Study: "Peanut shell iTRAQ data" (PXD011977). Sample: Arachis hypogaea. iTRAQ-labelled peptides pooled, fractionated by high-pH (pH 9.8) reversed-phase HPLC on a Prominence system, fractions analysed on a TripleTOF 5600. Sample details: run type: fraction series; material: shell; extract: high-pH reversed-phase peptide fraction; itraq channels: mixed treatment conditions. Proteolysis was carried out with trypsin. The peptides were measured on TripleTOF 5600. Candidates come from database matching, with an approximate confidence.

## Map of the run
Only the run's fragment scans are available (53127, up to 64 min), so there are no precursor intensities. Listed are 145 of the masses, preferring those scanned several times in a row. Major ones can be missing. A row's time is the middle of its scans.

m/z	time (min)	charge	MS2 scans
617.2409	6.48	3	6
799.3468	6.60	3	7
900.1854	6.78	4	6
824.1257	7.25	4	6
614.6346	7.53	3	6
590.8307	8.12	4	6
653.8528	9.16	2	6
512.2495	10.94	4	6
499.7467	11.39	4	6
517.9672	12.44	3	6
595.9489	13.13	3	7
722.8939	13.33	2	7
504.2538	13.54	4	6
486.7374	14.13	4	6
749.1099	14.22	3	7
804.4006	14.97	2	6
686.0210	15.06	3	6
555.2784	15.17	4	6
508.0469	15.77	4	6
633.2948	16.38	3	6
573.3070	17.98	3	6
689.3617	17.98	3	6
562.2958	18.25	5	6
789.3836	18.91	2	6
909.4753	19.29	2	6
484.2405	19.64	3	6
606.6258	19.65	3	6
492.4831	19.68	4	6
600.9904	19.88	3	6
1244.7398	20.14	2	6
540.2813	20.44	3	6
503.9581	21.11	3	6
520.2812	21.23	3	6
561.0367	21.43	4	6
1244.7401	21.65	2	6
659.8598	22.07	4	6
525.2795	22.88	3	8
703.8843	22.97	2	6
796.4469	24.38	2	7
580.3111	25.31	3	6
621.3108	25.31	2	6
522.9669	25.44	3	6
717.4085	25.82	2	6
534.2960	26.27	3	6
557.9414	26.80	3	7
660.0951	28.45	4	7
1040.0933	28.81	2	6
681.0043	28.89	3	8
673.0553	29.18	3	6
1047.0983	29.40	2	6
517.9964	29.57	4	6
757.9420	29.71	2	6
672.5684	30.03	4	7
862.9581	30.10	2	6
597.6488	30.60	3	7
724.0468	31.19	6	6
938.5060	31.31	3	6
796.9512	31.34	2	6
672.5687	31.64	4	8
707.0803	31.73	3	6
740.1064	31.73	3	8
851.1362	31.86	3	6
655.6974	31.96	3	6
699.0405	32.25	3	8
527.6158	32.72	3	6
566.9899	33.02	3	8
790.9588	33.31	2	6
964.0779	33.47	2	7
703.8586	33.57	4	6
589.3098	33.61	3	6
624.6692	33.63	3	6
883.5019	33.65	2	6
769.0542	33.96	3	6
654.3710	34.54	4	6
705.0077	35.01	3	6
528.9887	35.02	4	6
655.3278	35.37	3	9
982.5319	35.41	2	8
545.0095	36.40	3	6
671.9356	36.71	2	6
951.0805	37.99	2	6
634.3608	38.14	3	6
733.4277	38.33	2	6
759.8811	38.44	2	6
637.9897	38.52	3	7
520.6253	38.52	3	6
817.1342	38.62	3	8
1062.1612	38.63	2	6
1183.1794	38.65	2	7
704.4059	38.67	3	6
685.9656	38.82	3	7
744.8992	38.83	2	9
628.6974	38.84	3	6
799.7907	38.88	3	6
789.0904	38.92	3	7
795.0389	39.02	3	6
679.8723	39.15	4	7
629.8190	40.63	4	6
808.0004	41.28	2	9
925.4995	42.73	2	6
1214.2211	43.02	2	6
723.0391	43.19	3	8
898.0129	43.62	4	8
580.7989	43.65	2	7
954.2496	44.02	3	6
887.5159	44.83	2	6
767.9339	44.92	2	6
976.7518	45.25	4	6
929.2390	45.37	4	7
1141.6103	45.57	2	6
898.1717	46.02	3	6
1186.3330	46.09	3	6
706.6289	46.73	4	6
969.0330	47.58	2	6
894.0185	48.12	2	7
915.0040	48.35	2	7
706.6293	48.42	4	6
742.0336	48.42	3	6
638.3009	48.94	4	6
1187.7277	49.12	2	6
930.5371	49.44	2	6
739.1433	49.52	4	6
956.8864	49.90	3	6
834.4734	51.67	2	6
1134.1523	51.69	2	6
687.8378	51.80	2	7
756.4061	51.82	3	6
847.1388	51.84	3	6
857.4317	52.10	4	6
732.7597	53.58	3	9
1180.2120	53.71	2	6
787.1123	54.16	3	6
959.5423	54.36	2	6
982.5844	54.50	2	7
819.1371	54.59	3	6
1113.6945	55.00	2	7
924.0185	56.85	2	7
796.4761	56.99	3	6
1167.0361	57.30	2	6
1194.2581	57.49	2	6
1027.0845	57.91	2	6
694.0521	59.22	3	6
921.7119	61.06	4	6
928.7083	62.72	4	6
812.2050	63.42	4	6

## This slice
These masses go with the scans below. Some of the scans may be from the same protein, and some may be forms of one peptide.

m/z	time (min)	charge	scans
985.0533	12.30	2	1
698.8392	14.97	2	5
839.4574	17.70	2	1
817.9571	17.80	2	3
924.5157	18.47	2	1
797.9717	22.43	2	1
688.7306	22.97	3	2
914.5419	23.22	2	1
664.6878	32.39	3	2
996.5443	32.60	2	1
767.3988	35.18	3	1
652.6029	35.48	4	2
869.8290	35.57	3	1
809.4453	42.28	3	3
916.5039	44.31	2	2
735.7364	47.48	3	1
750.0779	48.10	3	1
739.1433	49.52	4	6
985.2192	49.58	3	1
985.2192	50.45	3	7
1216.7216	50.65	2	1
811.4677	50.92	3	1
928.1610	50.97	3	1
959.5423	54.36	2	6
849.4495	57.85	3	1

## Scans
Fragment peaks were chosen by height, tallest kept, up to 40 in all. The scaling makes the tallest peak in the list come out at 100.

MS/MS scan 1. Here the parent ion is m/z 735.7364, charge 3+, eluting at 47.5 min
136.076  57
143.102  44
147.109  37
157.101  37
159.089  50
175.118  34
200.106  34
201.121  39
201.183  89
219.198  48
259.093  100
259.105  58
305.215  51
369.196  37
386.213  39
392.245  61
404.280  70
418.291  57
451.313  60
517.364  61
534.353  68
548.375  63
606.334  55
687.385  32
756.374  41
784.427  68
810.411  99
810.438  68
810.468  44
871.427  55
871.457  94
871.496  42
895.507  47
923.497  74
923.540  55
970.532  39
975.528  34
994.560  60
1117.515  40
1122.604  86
Fragment matches: y1 = 175.118, y3 = 386.213, y6 = 687.385, y7 = 784.427, y8 = 871.457, y9 = 970.532, b1 = 404.280, b3 = 606.334, b5 = 810.438, b6 = 923.497, b7 = 994.560, b8 = 1122.604
Shortlist:
#1 [iTRAQ8plex]-VSDFGLAQLVSPLSTPNR: 99%
Source protein: Protein kinase domain-containing protein (Ahy_A05g022774, A0A445D1G3)

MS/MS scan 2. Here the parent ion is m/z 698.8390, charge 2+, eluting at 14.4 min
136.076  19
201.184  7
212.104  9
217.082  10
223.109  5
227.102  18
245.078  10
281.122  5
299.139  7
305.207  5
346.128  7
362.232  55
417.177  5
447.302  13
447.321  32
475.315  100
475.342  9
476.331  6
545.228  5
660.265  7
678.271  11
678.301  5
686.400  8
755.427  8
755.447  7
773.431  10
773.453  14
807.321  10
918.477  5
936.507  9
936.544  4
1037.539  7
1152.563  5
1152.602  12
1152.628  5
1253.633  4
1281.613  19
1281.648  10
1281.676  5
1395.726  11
Fragment matches: b1 = 362.232, b2 = 475.315, b4 = 686.400, b5 = 773.453, b6 = 936.507, b7 = 1037.539, b8 = 1152.602, b9 = 1281.613, y2-H2O = 227.102, y7-H2O = 807.321, b5-H2O = 755.427, b6-H2O = 918.477, a2 = 447.321, internal-PN = 212.104, internal-TD = 217.082, internal-DE = 245.078, internal-PNSYTD = 678.271, imm Y = 136.076
Shortlist:
#1 [iTRAQ8plex]-GIPNSYTDEP: 99%
Source protein: Cytochrome b (cob, A0A8F2YUY6)

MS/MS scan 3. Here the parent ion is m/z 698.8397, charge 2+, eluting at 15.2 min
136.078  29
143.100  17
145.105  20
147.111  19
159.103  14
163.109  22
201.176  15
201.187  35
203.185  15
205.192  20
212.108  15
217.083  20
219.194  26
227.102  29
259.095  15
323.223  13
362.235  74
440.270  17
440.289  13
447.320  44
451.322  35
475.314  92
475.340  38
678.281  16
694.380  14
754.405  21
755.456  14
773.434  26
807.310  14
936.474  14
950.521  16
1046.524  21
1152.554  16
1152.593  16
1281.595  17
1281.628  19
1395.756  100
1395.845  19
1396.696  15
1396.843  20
The same precursor as scan 2. The peaks in common include that scan's b1, b2, b8 and b9.
Fragment matches: b1 = 362.235, b2 = 475.314, b5 = 773.434, b8 = 1152.593, b9 = 1281.628, y2-H2O = 227.102, y7-H2O = 807.310, a2 = 447.320, prec = 1396.696, imm Y = 136.078
Shortlist:
#1 [iTRAQ8plex]-GIPNSYTDEP: 98%
Source protein: Cytochrome b (cob, A0A8F2YUY6)

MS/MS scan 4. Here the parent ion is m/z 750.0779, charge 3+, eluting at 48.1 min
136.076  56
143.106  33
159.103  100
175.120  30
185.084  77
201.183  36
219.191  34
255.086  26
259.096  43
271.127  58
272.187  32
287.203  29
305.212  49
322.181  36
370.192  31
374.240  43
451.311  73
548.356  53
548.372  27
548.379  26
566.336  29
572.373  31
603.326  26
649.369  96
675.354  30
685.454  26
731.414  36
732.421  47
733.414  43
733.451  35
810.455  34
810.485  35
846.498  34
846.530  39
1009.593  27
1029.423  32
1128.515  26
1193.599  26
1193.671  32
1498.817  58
Fragment matches: y1 = 451.311, y2 = 566.336, y4 = 810.455, b4 = 733.451, b5 = 846.530, b6 = 1009.593, imm Y = 136.076, intact tag = 305.212
Shortlist:
#1 [iTRAQ8plex]-SILDLYLGEEPFDK[iTRAQ8plex] selected as M+1: 65%
Source protein: Chalcone isomerase domain-containing protein (Ahy_B06g079980, A0A444YGX3), if the peptide is right

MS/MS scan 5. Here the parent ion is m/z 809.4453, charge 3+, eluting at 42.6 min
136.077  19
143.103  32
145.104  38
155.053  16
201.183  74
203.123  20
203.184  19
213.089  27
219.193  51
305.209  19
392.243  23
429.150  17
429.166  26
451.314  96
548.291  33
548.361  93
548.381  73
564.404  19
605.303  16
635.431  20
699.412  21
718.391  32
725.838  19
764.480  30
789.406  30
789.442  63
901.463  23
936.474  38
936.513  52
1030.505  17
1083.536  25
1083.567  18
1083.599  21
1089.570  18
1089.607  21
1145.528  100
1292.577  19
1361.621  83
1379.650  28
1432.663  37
Fragment matches: y1 = 451.314, y2 = 564.404, y3 = 635.431, y4 = 764.480, b1 = 392.243, b4 = 699.412, b6 = 901.463, b7 = 1030.505, b8 = 1145.528, b9 = 1292.577, b10 = 1379.650, b11^2 = 725.838, b10-H2O = 1361.621, b11-H2O = 1432.663, intact tag = 305.209
Shortlist:
#1 [iTRAQ8plex]-SHGLSDEDFSAVIEALK[iTRAQ8plex]: 99%
Source protein: Glyoxylate/succinic semialdehyde reductase (Ahy_A08g038966, A0A445BUV7)

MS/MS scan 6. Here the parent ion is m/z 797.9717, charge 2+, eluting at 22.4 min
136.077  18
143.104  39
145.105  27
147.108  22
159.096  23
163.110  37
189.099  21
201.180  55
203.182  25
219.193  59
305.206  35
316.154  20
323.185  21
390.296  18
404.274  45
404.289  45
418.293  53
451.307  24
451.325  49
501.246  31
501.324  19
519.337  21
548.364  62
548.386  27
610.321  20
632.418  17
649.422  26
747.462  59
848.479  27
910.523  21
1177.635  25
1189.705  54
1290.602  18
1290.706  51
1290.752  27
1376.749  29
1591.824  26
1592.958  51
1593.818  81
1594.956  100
Fragment matches: y1 = 451.325, y4 = 848.479, y7 = 1177.635, b1 = 418.293, b2 = 519.337, b3 = 632.418, b4 = 747.462, b5 = 910.523, b2-H2O = 501.324, a1 = 390.296, imm Y = 136.077
Shortlist:
#1 [iTRAQ8plex]-LTLDYYAK[iTRAQ8plex]: 98%
Source protein: Peroxidase (Ahy_B06g085187, A0A444YTT6)

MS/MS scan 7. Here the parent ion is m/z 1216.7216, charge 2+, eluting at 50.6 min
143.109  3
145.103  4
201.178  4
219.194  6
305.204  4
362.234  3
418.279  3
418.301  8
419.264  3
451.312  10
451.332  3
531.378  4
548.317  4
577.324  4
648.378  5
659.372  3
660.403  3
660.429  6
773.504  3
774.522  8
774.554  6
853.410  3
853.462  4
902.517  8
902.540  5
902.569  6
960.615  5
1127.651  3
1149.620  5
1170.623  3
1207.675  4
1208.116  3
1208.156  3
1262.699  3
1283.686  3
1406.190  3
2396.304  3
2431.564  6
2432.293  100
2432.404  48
Fragment matches: y1 = 451.312, y4 = 774.554, y5 = 960.615, b1 = 418.301, b2 = 531.378, b3 = 660.429, b4 = 773.504, b5 = 902.540, b7 = 1127.651, prec-H2O^2 = 1207.675
Shortlist:
#1 [iTRAQ8plex]-LIELEPQESEWPLLK[iTRAQ8plex]: 99%
Source protein: Protein SLOW GREEN 1 (Ahy_A06g026085, A0A445CJE1)

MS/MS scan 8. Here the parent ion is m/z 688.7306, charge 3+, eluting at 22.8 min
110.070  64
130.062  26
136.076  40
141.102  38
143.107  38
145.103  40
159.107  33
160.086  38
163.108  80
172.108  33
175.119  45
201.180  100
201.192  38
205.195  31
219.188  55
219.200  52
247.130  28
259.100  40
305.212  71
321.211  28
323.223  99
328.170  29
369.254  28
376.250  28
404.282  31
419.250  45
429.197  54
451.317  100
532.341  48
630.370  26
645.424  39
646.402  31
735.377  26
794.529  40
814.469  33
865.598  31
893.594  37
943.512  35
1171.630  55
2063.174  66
Fragment matches: y1 = 175.119, y7 = 814.469, y8 = 943.512, b1^2 = 369.254, b2 = 794.529, b3 = 893.594, a3 = 865.598, intact tag = 305.212
Shortlist:
#1 [iTRAQ8plex]-K[iTRAQ8plex]GVPMEAIVEQVR: 99%
Source protein: Ribonuclease (Ahy_A08g041069, A0A445C1J4)

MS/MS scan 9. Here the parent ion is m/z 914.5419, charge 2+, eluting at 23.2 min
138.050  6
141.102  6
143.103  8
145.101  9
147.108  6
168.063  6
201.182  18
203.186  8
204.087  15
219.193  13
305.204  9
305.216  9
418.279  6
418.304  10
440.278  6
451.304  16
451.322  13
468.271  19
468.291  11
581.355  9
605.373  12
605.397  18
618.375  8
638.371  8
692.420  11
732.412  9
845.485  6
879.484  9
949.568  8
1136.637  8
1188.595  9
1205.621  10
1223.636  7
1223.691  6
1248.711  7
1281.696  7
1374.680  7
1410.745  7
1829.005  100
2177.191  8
Fragment matches: y1 = 451.322, y3 = 605.397, y4 = 692.420, y7 = 949.568, y10 = 1281.696, y11 = 1410.745, b1 = 418.304, b3 = 618.375, b4 = 732.412, b5 = 879.484, b8 = 1136.637, b9 = 1223.636
Shortlist:
#1 [iTRAQ8plex]-IEANFSGLSPGK[iTRAQ8plex]: 99%
Source protein: Superoxide dismutase copper chaperone (Ahy_A01g002728, A0A445ER89)

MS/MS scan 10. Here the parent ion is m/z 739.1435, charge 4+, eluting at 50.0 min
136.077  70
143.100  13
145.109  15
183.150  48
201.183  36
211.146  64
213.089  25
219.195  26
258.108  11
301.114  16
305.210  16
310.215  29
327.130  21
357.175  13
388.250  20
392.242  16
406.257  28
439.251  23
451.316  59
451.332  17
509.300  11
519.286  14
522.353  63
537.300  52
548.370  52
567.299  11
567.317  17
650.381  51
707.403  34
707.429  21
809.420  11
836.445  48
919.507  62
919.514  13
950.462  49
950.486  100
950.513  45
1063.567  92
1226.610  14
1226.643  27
Fragment matches: y1 = 451.316, y2 = 522.353, y4 = 707.429, y6 = 919.514, b1 = 406.257, b2 = 537.300, b3 = 650.381, b4 = 707.403, b5 = 836.445, b6 = 950.486, b7 = 1063.567, b8 = 1226.643, b2-H2O = 519.286, a2 = 509.300, internal-EQ = 258.108, internal-GEN = 301.114, internal-PDN = 327.130, internal-ENL = 357.175, internal-PLVE = 439.251, imm Y = 136.077, intact tag = 305.210
Shortlist:
#1 [iTRAQ8plex]-TMLGENLYPLVEQLEPDNAAK[iTRAQ8plex]: 99%
Source protein: Polyadenylate-binding protein (Ahy_B10g103251, A0A444X3D0)

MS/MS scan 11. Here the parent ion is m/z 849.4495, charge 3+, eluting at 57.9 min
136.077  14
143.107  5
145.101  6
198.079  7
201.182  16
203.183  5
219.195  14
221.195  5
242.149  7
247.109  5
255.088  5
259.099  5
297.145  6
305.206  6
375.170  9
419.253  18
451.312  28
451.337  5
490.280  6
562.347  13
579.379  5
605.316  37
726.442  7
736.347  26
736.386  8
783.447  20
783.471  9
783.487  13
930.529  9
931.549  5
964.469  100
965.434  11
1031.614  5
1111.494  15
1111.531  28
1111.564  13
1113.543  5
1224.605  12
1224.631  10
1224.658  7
Fragment matches: y1 = 451.312, y2 = 579.379, y3 = 726.442, y4 = 783.471, y5 = 930.529, b1 = 419.253, b2 = 490.280, b3 = 605.316, b4 = 736.347, b6 = 964.469, b7 = 1111.531, b8 = 1224.631, y2-NH3 = 562.347, internal-LQ = 242.149, imm Y = 136.077
Shortlist:
#1 [iTRAQ8plex]-NADMLDFLQYTFGFQK[iTRAQ8plex]: 99%
Source protein: 1,3-beta-glucan synthase (Ahy_A09g041747, A0A445BDN6)

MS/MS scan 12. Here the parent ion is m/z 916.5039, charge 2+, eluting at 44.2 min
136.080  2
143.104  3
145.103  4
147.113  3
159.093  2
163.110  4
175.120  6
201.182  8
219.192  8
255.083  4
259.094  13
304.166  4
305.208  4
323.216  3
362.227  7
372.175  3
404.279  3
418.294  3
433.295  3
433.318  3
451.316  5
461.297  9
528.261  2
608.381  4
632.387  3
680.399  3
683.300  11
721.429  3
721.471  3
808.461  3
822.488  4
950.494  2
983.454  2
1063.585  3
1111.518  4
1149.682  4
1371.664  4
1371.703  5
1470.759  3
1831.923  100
Fragment matches: y1 = 175.120, y2 = 304.166, y5 = 683.300, y9 = 1111.518, y11 = 1371.664, y12 = 1470.759, b1 = 362.227, b2 = 461.297, b3 = 608.381, b5 = 822.488, b8 = 1149.682
Shortlist:
#1 [iTRAQ8plex]-GVFITIVDYSEER: 99%
Source protein: Enoyl reductase (ER) domain-containing protein (Ahy_B10g103403, A0A444X3N3)

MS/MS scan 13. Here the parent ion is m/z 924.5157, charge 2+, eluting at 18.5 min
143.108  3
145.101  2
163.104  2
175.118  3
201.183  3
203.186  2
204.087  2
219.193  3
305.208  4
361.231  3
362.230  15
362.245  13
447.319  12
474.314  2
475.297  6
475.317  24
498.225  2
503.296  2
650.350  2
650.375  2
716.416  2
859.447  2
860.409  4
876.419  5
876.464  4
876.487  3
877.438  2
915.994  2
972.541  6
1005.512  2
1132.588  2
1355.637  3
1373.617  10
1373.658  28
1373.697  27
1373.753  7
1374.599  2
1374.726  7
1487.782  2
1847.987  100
Fragment matches: y1 = 175.118, y5 = 503.296, y6 = 650.350, y8 = 876.464, y11 = 1132.588, y14 = 1373.697, b1 = 362.230, b2 = 475.317, b5 = 716.416, b8 = 972.541, y8-NH3 = 859.447, a2 = 447.319, prec-NH3^2 = 915.994, prec = 1847.987
Shortlist:
#1 [iTRAQ8plex]-GIPGSGAQPEFSAGIR: 90%
Source protein: AT-hook motif nuclear-localized protein (Ahy_B04g071995, A0A444ZM48)

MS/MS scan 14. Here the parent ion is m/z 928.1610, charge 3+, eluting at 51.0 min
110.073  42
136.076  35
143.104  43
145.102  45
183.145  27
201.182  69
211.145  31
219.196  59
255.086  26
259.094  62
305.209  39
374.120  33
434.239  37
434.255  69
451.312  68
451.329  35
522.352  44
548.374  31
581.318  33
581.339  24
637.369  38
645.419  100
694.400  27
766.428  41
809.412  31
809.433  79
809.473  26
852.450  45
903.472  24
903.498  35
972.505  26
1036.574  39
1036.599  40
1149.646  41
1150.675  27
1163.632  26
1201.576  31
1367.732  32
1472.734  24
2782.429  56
Fragment matches: y1 = 451.312, y2 = 522.352, y4 = 766.428, y5 = 903.472, y7 = 1163.632, y9 = 1367.732, b1 = 434.255, b2 = 581.318, b3 = 694.400, b4 = 809.433, b5 = 972.505, b7 = 1201.576, b10 = 1472.734, prec = 2782.429, imm H = 110.073, imm Y = 136.076, intact tag = 305.209
Shortlist:
#1 [iTRAQ8plex]-EFLDYNDTIGFIFHEDAK[iTRAQ8plex]: 99%
Source protein: Eukaryotic translation initiation factor 4E-1 (eIF4E, K0P2S0)

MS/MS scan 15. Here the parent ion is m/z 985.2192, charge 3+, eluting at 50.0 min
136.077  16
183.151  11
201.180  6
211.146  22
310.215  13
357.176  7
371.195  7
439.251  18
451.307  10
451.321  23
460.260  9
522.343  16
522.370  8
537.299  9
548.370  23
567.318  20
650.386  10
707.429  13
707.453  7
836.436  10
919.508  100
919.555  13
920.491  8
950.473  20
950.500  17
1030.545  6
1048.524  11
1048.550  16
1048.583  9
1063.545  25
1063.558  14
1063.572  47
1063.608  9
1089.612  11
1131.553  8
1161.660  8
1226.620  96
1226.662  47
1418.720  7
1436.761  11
Same neutral mass as scan 10, in a different charge state and at about the same time. The peaks in common include that scan's b5, b6, b7, b8, y1, y2, y4 and y6.
Fragment matches: y1 = 451.321, y2 = 522.343, y4 = 707.429, y6 = 919.508, y6^2 = 460.260, y7 = 1048.550, y8 = 1161.660, y10 = 1418.720, b2 = 537.299, b3 = 650.386, b5 = 836.436, b6 = 950.500, b7 = 1063.572, b8 = 1226.620, b10 = 1436.761, y7-H2O = 1030.545, internal-ENL = 357.176, internal-PLVE = 439.251, imm Y = 136.077
Shortlist:
#1 [iTRAQ8plex]-TMLGENLYPLVEQLEPDNAAK[iTRAQ8plex]: 99%
Source protein: Polyadenylate-binding protein (Ahy_B10g103251, A0A444X3D0)

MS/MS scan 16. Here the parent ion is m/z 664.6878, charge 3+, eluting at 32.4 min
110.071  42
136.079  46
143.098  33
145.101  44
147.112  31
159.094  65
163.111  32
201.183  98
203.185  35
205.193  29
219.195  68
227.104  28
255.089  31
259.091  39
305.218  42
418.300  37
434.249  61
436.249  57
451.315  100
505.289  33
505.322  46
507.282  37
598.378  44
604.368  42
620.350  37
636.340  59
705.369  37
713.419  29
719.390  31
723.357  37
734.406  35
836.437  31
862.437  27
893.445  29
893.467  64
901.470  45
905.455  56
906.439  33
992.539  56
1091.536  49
Fragment matches: y1 = 451.315, y2 = 598.378, y3 = 713.419, y5 = 901.470, b1 = 436.249, b2 = 507.282, b3 = 636.340, b4 = 723.357, b5 = 836.437, b6 = 893.467, b7 = 992.539, y11-H2O^2 = 734.406
Shortlist:
#1 [iTRAQ8plex]-MAESLGVVSTDFK[iTRAQ8plex]: 99%
Source protein: 2-oxoglutarate-dependent dioxygenase DAO (Ahy_A02g007594, A0A445ECP4)

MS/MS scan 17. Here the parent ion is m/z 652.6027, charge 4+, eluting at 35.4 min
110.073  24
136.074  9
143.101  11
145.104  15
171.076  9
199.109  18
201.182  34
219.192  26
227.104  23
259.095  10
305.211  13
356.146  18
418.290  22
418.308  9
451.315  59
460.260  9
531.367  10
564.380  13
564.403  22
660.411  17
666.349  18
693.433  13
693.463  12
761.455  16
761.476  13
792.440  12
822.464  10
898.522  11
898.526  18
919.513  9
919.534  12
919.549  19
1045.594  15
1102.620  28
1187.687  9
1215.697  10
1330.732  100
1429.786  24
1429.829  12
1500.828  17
Fragment matches: y1 = 451.315, y2 = 564.403, y3 = 693.433, y5 = 919.534, b1 = 418.290, b3 = 660.411, b4 = 761.476, b5 = 898.526, b6 = 1045.594, b7 = 1102.620, b8 = 1215.697, b9 = 1330.732, b10 = 1429.786, b11 = 1500.828, b12-H2O^2 = 792.440, internal-PEE = 356.146, imm H = 110.073, intact tag = 305.211
Shortlist:
#1 [iTRAQ8plex]-LIETHFGIDVATSPEELK[iTRAQ8plex]: 99%
Source protein: EF-hand domain-containing protein (Ahy_A01g003983, A0A445EUE7)

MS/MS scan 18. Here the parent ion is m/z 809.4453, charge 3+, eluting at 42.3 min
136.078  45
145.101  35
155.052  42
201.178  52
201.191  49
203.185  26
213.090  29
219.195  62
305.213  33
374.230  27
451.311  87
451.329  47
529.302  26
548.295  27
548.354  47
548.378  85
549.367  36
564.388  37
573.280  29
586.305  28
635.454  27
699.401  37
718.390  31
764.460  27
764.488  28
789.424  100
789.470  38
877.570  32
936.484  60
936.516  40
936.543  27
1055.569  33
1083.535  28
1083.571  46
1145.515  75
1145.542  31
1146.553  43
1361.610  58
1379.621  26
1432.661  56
The same precursor as scan 5 and at about the same time. Recurring here: that scan's b4, b8, b10, y1 and y4.
Fragment matches: y1 = 451.311, y4 = 764.488, y5 = 877.570, b2 = 529.302, b4 = 699.401, b8 = 1145.542, b8^2 = 573.280, b10 = 1379.621, y4-NH3^2 = 374.230, b10-H2O = 1361.610, b11-H2O = 1432.661, intact tag = 305.213, b8 iso1 = 1146.553
Shortlist:
#1 [iTRAQ8plex]-SHGLSDEDFSAVIEALK[iTRAQ8plex]: 90%
Source protein: Glyoxylate/succinic semialdehyde reductase (Ahy_A08g038966, A0A445BUV7)

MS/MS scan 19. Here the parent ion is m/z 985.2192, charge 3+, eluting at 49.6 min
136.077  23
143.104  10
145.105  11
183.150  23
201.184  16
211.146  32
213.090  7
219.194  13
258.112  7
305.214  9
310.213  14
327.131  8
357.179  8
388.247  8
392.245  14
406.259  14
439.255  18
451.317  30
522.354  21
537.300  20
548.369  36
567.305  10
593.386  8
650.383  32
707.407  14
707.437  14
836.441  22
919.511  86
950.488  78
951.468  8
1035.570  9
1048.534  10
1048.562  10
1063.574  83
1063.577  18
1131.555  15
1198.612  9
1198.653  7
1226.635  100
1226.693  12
The same precursor as scan 15 and at about the same time. Recurring here: scan 15's b6, b7, b8, y1, y2, y4, y6 and y7.
Fragment matches: y1 = 451.317, y2 = 522.354, y3 = 593.386, y4 = 707.437, y6 = 919.511, y7 = 1048.562, b1 = 406.259, b2 = 537.300, b3 = 650.383, b4 = 707.407, b5 = 836.441, b6 = 950.488, b7 = 1063.577, b8 = 1226.635, internal-PLV = 310.213, internal-PDN = 327.131, internal-ENL = 357.179, internal-PLVE = 439.255, imm Y = 136.077, intact tag = 305.214
Shortlist:
#1 [iTRAQ8plex]-TMLGENLYPLVEQLEPDNAAK[iTRAQ8plex]: 99%
Source protein: Polyadenylate-binding protein (Ahy_B10g103251, A0A444X3D0)

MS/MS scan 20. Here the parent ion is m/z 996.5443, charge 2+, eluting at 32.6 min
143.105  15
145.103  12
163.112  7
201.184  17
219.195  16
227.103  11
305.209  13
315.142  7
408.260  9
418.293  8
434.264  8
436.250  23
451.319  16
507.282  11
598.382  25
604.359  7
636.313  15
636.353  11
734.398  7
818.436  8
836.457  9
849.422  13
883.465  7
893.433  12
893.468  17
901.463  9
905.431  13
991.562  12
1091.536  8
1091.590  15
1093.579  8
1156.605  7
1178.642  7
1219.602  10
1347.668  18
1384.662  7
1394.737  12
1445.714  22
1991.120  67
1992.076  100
The same neutral mass as scan 16, in a different charge state and at about the same time. Recurring here: that scan's b1, b2, b6, y1 and y2.
Fragment matches: y1 = 451.319, y2 = 598.382, b1 = 436.250, b2 = 507.282, b5 = 836.457, b6 = 893.468, b8 = 1091.590, b9 = 1178.642, b11 = 1394.737, y5-H2O = 883.465, y11-H2O^2 = 734.398, b5-H2O = 818.436, a1 = 408.260, prec = 1992.076, intact tag = 305.209
Shortlist:
#1 [iTRAQ8plex]-MAESLGVVSTDFK[iTRAQ8plex]: 99%
Source protein: 2-oxoglutarate-dependent dioxygenase DAO (Ahy_A02g007594, A0A445ECP4)

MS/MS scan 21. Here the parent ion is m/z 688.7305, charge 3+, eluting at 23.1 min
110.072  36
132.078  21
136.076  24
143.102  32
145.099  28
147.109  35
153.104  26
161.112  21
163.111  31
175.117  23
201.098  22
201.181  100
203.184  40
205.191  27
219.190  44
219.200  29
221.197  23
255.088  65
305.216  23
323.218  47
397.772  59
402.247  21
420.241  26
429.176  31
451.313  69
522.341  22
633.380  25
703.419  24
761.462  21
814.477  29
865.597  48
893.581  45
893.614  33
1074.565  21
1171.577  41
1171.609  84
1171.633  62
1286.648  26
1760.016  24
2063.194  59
The same precursor as scan 8 and at about the same time. The peaks in common include scan 8's b3, y1 and y7.
Fragment matches: y1 = 175.117, y3 = 402.247, y7 = 814.477, y9 = 1074.565, y10 = 1171.609, b2^2 = 397.772, b3 = 893.614, a3 = 865.597, intact tag = 305.216
Shortlist:
#1 [iTRAQ8plex]-K[iTRAQ8plex]GVPMEAIVEQVR: 99%
Source protein: Ribonuclease (Ahy_A08g041069, A0A445C1J4)

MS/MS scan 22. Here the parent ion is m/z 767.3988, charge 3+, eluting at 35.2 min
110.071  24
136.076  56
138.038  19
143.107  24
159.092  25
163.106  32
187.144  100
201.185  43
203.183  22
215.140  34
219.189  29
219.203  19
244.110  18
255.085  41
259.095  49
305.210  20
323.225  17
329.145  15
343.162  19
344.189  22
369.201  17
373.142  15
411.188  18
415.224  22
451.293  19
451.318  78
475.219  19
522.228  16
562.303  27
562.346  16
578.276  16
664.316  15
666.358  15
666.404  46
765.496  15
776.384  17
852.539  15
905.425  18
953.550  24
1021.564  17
Fragment matches: y1 = 451.318, y3 = 666.404, y6 = 953.550, b2 = 215.140, b4 = 415.224, b5 = 578.276, y2-NH3 = 562.346, a2 = 187.144, internal-VND = 329.145, internal-NDL = 343.162, imm Y = 136.076, intact tag = 305.210
Shortlist:
#1 TIEAYGEAVNDLATSVSQK[iTRAQ8plex]: 80%
Source protein: 2-oxoglutarate-dependent dioxygenase DAO (Ahy_A02g007594, A0A445ECP4), if the peptide is right

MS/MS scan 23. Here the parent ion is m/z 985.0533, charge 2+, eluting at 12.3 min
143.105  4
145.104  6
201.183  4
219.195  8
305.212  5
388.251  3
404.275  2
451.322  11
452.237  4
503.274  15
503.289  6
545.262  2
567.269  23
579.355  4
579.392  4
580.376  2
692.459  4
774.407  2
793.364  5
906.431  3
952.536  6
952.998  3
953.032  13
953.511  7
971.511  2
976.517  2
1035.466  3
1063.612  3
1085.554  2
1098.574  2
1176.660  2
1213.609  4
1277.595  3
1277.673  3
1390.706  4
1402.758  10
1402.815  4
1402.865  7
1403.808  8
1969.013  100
Fragment matches: y1 = 451.322, y4 = 692.459, y7 = 1063.612, y10 = 1402.758, b2 = 567.269, b4 = 793.364, b8 = 1277.595, b9 = 1390.706, b2-CH4SO = 503.274, prec-CH4SO^2 = 953.032, prec-NH3^2 = 976.517, intact tag = 305.212
Shortlist:
#1 [iTRAQ8plex]-M[Oxidation]DPELENQIGAK[iTRAQ8plex]: 99%
Source protein: Formate dehydrogenase, mitochondrial (Ahy_A05g022553, A0A444Z225)

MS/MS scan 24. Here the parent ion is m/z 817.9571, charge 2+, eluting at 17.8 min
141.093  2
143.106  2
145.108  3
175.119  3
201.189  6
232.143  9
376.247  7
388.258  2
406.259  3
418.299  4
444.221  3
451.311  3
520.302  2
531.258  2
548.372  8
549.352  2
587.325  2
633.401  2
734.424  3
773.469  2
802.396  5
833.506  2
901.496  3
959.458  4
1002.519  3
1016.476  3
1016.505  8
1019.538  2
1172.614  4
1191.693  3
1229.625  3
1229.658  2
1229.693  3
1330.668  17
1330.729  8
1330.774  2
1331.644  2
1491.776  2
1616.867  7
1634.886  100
Fragment matches: y1 = 175.119, y2 = 232.143, y4 = 444.221, y5 = 531.258, y8 = 802.396, y10 = 1002.519, y12 = 1172.614, y13 = 1229.658, b1 = 406.259, b3 = 520.302, b5 = 734.424, b6 = 833.506, b10 = 1191.693
Shortlist:
#1 [iTRAQ8plex]-TGGLTVSLASPDGR: 99%
Source protein: AT-hook motif nuclear-localized protein (Ahy_B04g071995, A0A444ZM48)

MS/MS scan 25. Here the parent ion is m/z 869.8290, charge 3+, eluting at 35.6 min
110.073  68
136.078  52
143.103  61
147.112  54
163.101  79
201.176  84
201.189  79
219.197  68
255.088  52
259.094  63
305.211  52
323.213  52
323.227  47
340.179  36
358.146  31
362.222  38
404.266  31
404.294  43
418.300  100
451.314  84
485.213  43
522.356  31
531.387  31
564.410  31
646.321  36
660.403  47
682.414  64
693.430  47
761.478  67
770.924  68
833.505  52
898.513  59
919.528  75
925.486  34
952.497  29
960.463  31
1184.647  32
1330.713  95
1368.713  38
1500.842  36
Same neutral mass as scan 17, in a different charge state and at about the same time. Recurring here: that scan's b1, b4, b5, b9, b11, y1, y2 and y5.
Fragment matches: y1 = 451.314, y2 = 564.410, y5 = 919.528, b1 = 418.300, b2 = 531.387, b4 = 761.478, b5 = 898.513, b9 = 1330.713, b11 = 1500.842, imm H = 110.073, intact tag = 305.211
Shortlist:
#1 [iTRAQ8plex]-LIETHFGIDVATSPEELK[iTRAQ8plex]: 99%
Source protein: EF-hand domain-containing protein (Ahy_A01g003983, A0A445EUE7)

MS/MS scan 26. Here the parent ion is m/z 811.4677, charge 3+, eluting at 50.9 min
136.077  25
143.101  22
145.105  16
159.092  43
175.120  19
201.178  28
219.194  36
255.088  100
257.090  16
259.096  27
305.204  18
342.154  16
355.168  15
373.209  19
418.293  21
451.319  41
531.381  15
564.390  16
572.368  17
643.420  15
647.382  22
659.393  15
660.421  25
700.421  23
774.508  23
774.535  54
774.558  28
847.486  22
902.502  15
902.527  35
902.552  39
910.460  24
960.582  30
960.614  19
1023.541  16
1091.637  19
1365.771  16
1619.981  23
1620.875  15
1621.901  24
The same neutral mass as scan 7, in a different charge state and at about the same time. Recurring here: that scan's b1, b2, b3, b5, y1 and y5.
Fragment matches: y1 = 451.319, y4 = 774.535, y5 = 960.614, b1 = 418.293, b2 = 531.381, b3 = 660.421, b5 = 902.552, imm W = 159.092
Shortlist:
#1 [iTRAQ8plex]-LIELEPQESEWPLLK[iTRAQ8plex]: 99%
Source protein: Protein SLOW GREEN 1 (Ahy_A06g026085, A0A445CJE1)

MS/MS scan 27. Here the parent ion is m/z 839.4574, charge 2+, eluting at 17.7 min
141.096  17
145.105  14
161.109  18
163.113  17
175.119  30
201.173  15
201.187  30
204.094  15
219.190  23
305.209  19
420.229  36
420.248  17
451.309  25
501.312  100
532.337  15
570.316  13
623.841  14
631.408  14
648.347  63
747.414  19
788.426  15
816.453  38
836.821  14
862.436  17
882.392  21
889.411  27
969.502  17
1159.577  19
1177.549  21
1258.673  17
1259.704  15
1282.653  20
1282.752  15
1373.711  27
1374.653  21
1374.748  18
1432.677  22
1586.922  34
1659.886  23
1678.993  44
Fragment matches: y1 = 175.119, y4 = 501.312, y7 = 816.453, y10 = 1159.577, y11 = 1258.673, b1 = 420.248, b3 = 648.347, b4 = 747.414, b5 = 862.436, intact tag = 305.209
Shortlist:
#1 [iTRAQ8plex]-DVEVDLSN[Deamidated]QVVR: 98%
Source protein: Superoxide dismutase copper chaperone (Ahy_A01g002728, A0A445ER89)

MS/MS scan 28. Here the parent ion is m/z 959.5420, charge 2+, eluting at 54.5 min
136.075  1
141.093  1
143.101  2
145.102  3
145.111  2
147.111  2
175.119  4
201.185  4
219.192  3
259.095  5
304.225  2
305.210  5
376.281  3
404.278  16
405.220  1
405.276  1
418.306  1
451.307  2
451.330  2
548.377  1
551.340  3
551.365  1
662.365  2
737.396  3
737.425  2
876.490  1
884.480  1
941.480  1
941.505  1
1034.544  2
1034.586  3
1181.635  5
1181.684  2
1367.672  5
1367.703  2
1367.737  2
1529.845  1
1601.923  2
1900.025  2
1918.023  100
Fragment matches: y1 = 175.119, y6 = 662.365, y8 = 876.490, y10 = 1034.586, y11 = 1181.635, y13 = 1367.703, b1 = 404.278, b2 = 551.340, b4 = 737.425, b5 = 884.480, b6 = 941.505, a1 = 376.281, intact tag = 305.210
Shortlist:
#1 [iTRAQ8plex]-VFGEFGTITSAVVMR: 99%
Source protein: Polyadenylate-binding protein (Ahy_B10g103251, A0A444X3D0)

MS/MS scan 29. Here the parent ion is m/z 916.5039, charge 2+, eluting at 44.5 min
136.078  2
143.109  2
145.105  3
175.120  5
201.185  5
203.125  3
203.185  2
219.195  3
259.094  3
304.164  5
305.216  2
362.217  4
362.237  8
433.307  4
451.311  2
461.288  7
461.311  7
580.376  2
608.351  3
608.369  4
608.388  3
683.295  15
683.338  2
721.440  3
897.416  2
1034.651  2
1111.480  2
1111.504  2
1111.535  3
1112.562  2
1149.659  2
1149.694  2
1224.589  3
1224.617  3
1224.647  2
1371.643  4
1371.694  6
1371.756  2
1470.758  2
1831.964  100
The same precursor as scan 12 and at about the same time. Shared peaks include scan 12's b3, b8, y1, y2, y5, y9, y11 and y12.
Fragment matches: y1 = 175.120, y2 = 304.164, y5 = 683.295, y7 = 897.416, y9 = 1111.535, y10 = 1224.617, y11 = 1371.694, y12 = 1470.758, b1 = 362.237, b2 = 461.311, b3 = 608.369, b7 = 1034.651, b8 = 1149.694, a2 = 433.307, a3 = 580.376, imm Y = 136.078, intact tag = 305.216
Shortlist:
#1 [iTRAQ8plex]-GVFITIVDYSEER: 99%
Source protein: Enoyl reductase (ER) domain-containing protein (Ahy_B10g103403, A0A444X3N3)

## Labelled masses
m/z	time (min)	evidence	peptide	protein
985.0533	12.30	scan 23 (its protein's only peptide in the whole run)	[iTRAQ8plex]-M[Oxidation]DPELENQIGAK[iTRAQ8plex]	Formate dehydrogenase, mitochondrial (A0A444Z225) (rests on one peptide)
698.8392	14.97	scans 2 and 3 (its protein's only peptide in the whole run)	[iTRAQ8plex]-GIPNSYTDEP	cob (rests on one peptide)
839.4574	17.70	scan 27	[iTRAQ8plex]-DVEVDLSN[Deamidated]QVVR	Superoxide dismutase copper chaperone (A0A445ER89)
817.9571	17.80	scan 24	[iTRAQ8plex]-TGGLTVSLASPDGR	AT-hook motif nuclear-localized protein (A0A444ZM48)
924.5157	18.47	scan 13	[iTRAQ8plex]-GIPGSGAQPEFSAGIR	AT-hook motif nuclear-localized protein (A0A444ZM48)
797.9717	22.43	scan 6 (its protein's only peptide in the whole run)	[iTRAQ8plex]-LTLDYYAK[iTRAQ8plex]	Peroxidase (A0A444YTT6) (rests on one peptide)
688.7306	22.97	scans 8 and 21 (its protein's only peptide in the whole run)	[iTRAQ8plex]-K[iTRAQ8plex]GVPMEAIVEQVR	Ribonuclease (A0A445C1J4) (rests on one peptide)
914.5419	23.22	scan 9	[iTRAQ8plex]-IEANFSGLSPGK[iTRAQ8plex]	Superoxide dismutase copper chaperone (A0A445ER89)
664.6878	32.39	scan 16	[iTRAQ8plex]-MAESLGVVSTDFK[iTRAQ8plex]	2-oxoglutarate-dependent dioxygenase DAO (A0A445ECP4)
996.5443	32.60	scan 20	[iTRAQ8plex]-MAESLGVVSTDFK[iTRAQ8plex]	2-oxoglutarate-dependent dioxygenase DAO (A0A445ECP4)
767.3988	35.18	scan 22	TIEAYGEAVNDLATSVSQK[iTRAQ8plex] (uncertain)	2-oxoglutarate-dependent dioxygenase DAO (A0A445ECP4), if the peptide is right
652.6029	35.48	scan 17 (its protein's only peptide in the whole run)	[iTRAQ8plex]-LIETHFGIDVATSPEELK[iTRAQ8plex]	EF-hand domain-containing protein (A0A445EUE7) (rests on one peptide)
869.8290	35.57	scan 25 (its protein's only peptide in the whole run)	[iTRAQ8plex]-LIETHFGIDVATSPEELK[iTRAQ8plex]	EF-hand domain-containing protein (A0A445EUE7) (rests on one peptide)
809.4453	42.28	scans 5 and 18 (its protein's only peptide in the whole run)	[iTRAQ8plex]-SHGLSDEDFSAVIEALK[iTRAQ8plex]	Glyoxylate/succinic semialdehyde reductase (A0A445BUV7) (rests on one peptide)
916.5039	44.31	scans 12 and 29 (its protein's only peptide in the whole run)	[iTRAQ8plex]-GVFITIVDYSEER	Enoyl reductase (ER) domain-containing protein (A0A444X3N3) (rests on one peptide)
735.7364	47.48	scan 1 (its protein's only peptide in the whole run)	[iTRAQ8plex]-VSDFGLAQLVSPLSTPNR	Protein kinase domain-containing protein (A0A445D1G3) (rests on one peptide)
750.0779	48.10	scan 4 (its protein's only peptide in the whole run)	[iTRAQ8plex]-SILDLYLGEEPFDK[iTRAQ8plex] selected as M+1 (uncertain)	Chalcone isomerase domain-containing protein (A0A444YGX3), if the peptide is right (rests on one peptide)
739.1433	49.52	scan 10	[iTRAQ8plex]-TMLGENLYPLVEQLEPDNAAK[iTRAQ8plex]	Polyadenylate-binding protein (A0A444X3D0)
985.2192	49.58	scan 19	[iTRAQ8plex]-TMLGENLYPLVEQLEPDNAAK[iTRAQ8plex]	Polyadenylate-binding protein (A0A444X3D0)
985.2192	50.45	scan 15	[iTRAQ8plex]-TMLGENLYPLVEQLEPDNAAK[iTRAQ8plex]	Polyadenylate-binding protein (A0A444X3D0)
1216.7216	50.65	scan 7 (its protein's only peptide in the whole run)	[iTRAQ8plex]-LIELEPQESEWPLLK[iTRAQ8plex]	Protein SLOW GREEN 1 (A0A445CJE1) (rests on one peptide)
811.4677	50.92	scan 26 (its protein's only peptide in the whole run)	[iTRAQ8plex]-LIELEPQESEWPLLK[iTRAQ8plex]	Protein SLOW GREEN 1 (A0A445CJE1) (rests on one peptide)
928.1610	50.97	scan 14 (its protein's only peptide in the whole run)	[iTRAQ8plex]-EFLDYNDTIGFIFHEDAK[iTRAQ8plex]	eIF4E (rests on one peptide)
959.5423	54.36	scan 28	[iTRAQ8plex]-VFGEFGTITSAVVMR	Polyadenylate-binding protein (A0A444X3D0)
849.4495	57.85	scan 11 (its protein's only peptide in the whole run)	[iTRAQ8plex]-NADMLDFLQYTFGFQK[iTRAQ8plex]	1,3-beta-glucan synthase (A0A445BDN6) (rests on one peptide)

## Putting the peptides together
- Scans 9 and 27: 2 peptides of Superoxide dismutase copper chaperone (Ahy_A01g002728, A0A445ER89). These scans cover residues 117-128 and 190-201 of its 320 residues.
- Scans 10, 15, 19 and 28: 2 peptides of Polyadenylate-binding protein (Ahy_B10g103251, A0A444X3D0). These scans cover residues 229-243 and 571-591 of its 652 residues.
- Scans 13 and 24: 2 peptides of AT-hook motif nuclear-localized protein (Ahy_B04g071995, A0A444ZM48). These scans cover residues 16-31 and 225-238 of its 333 residues.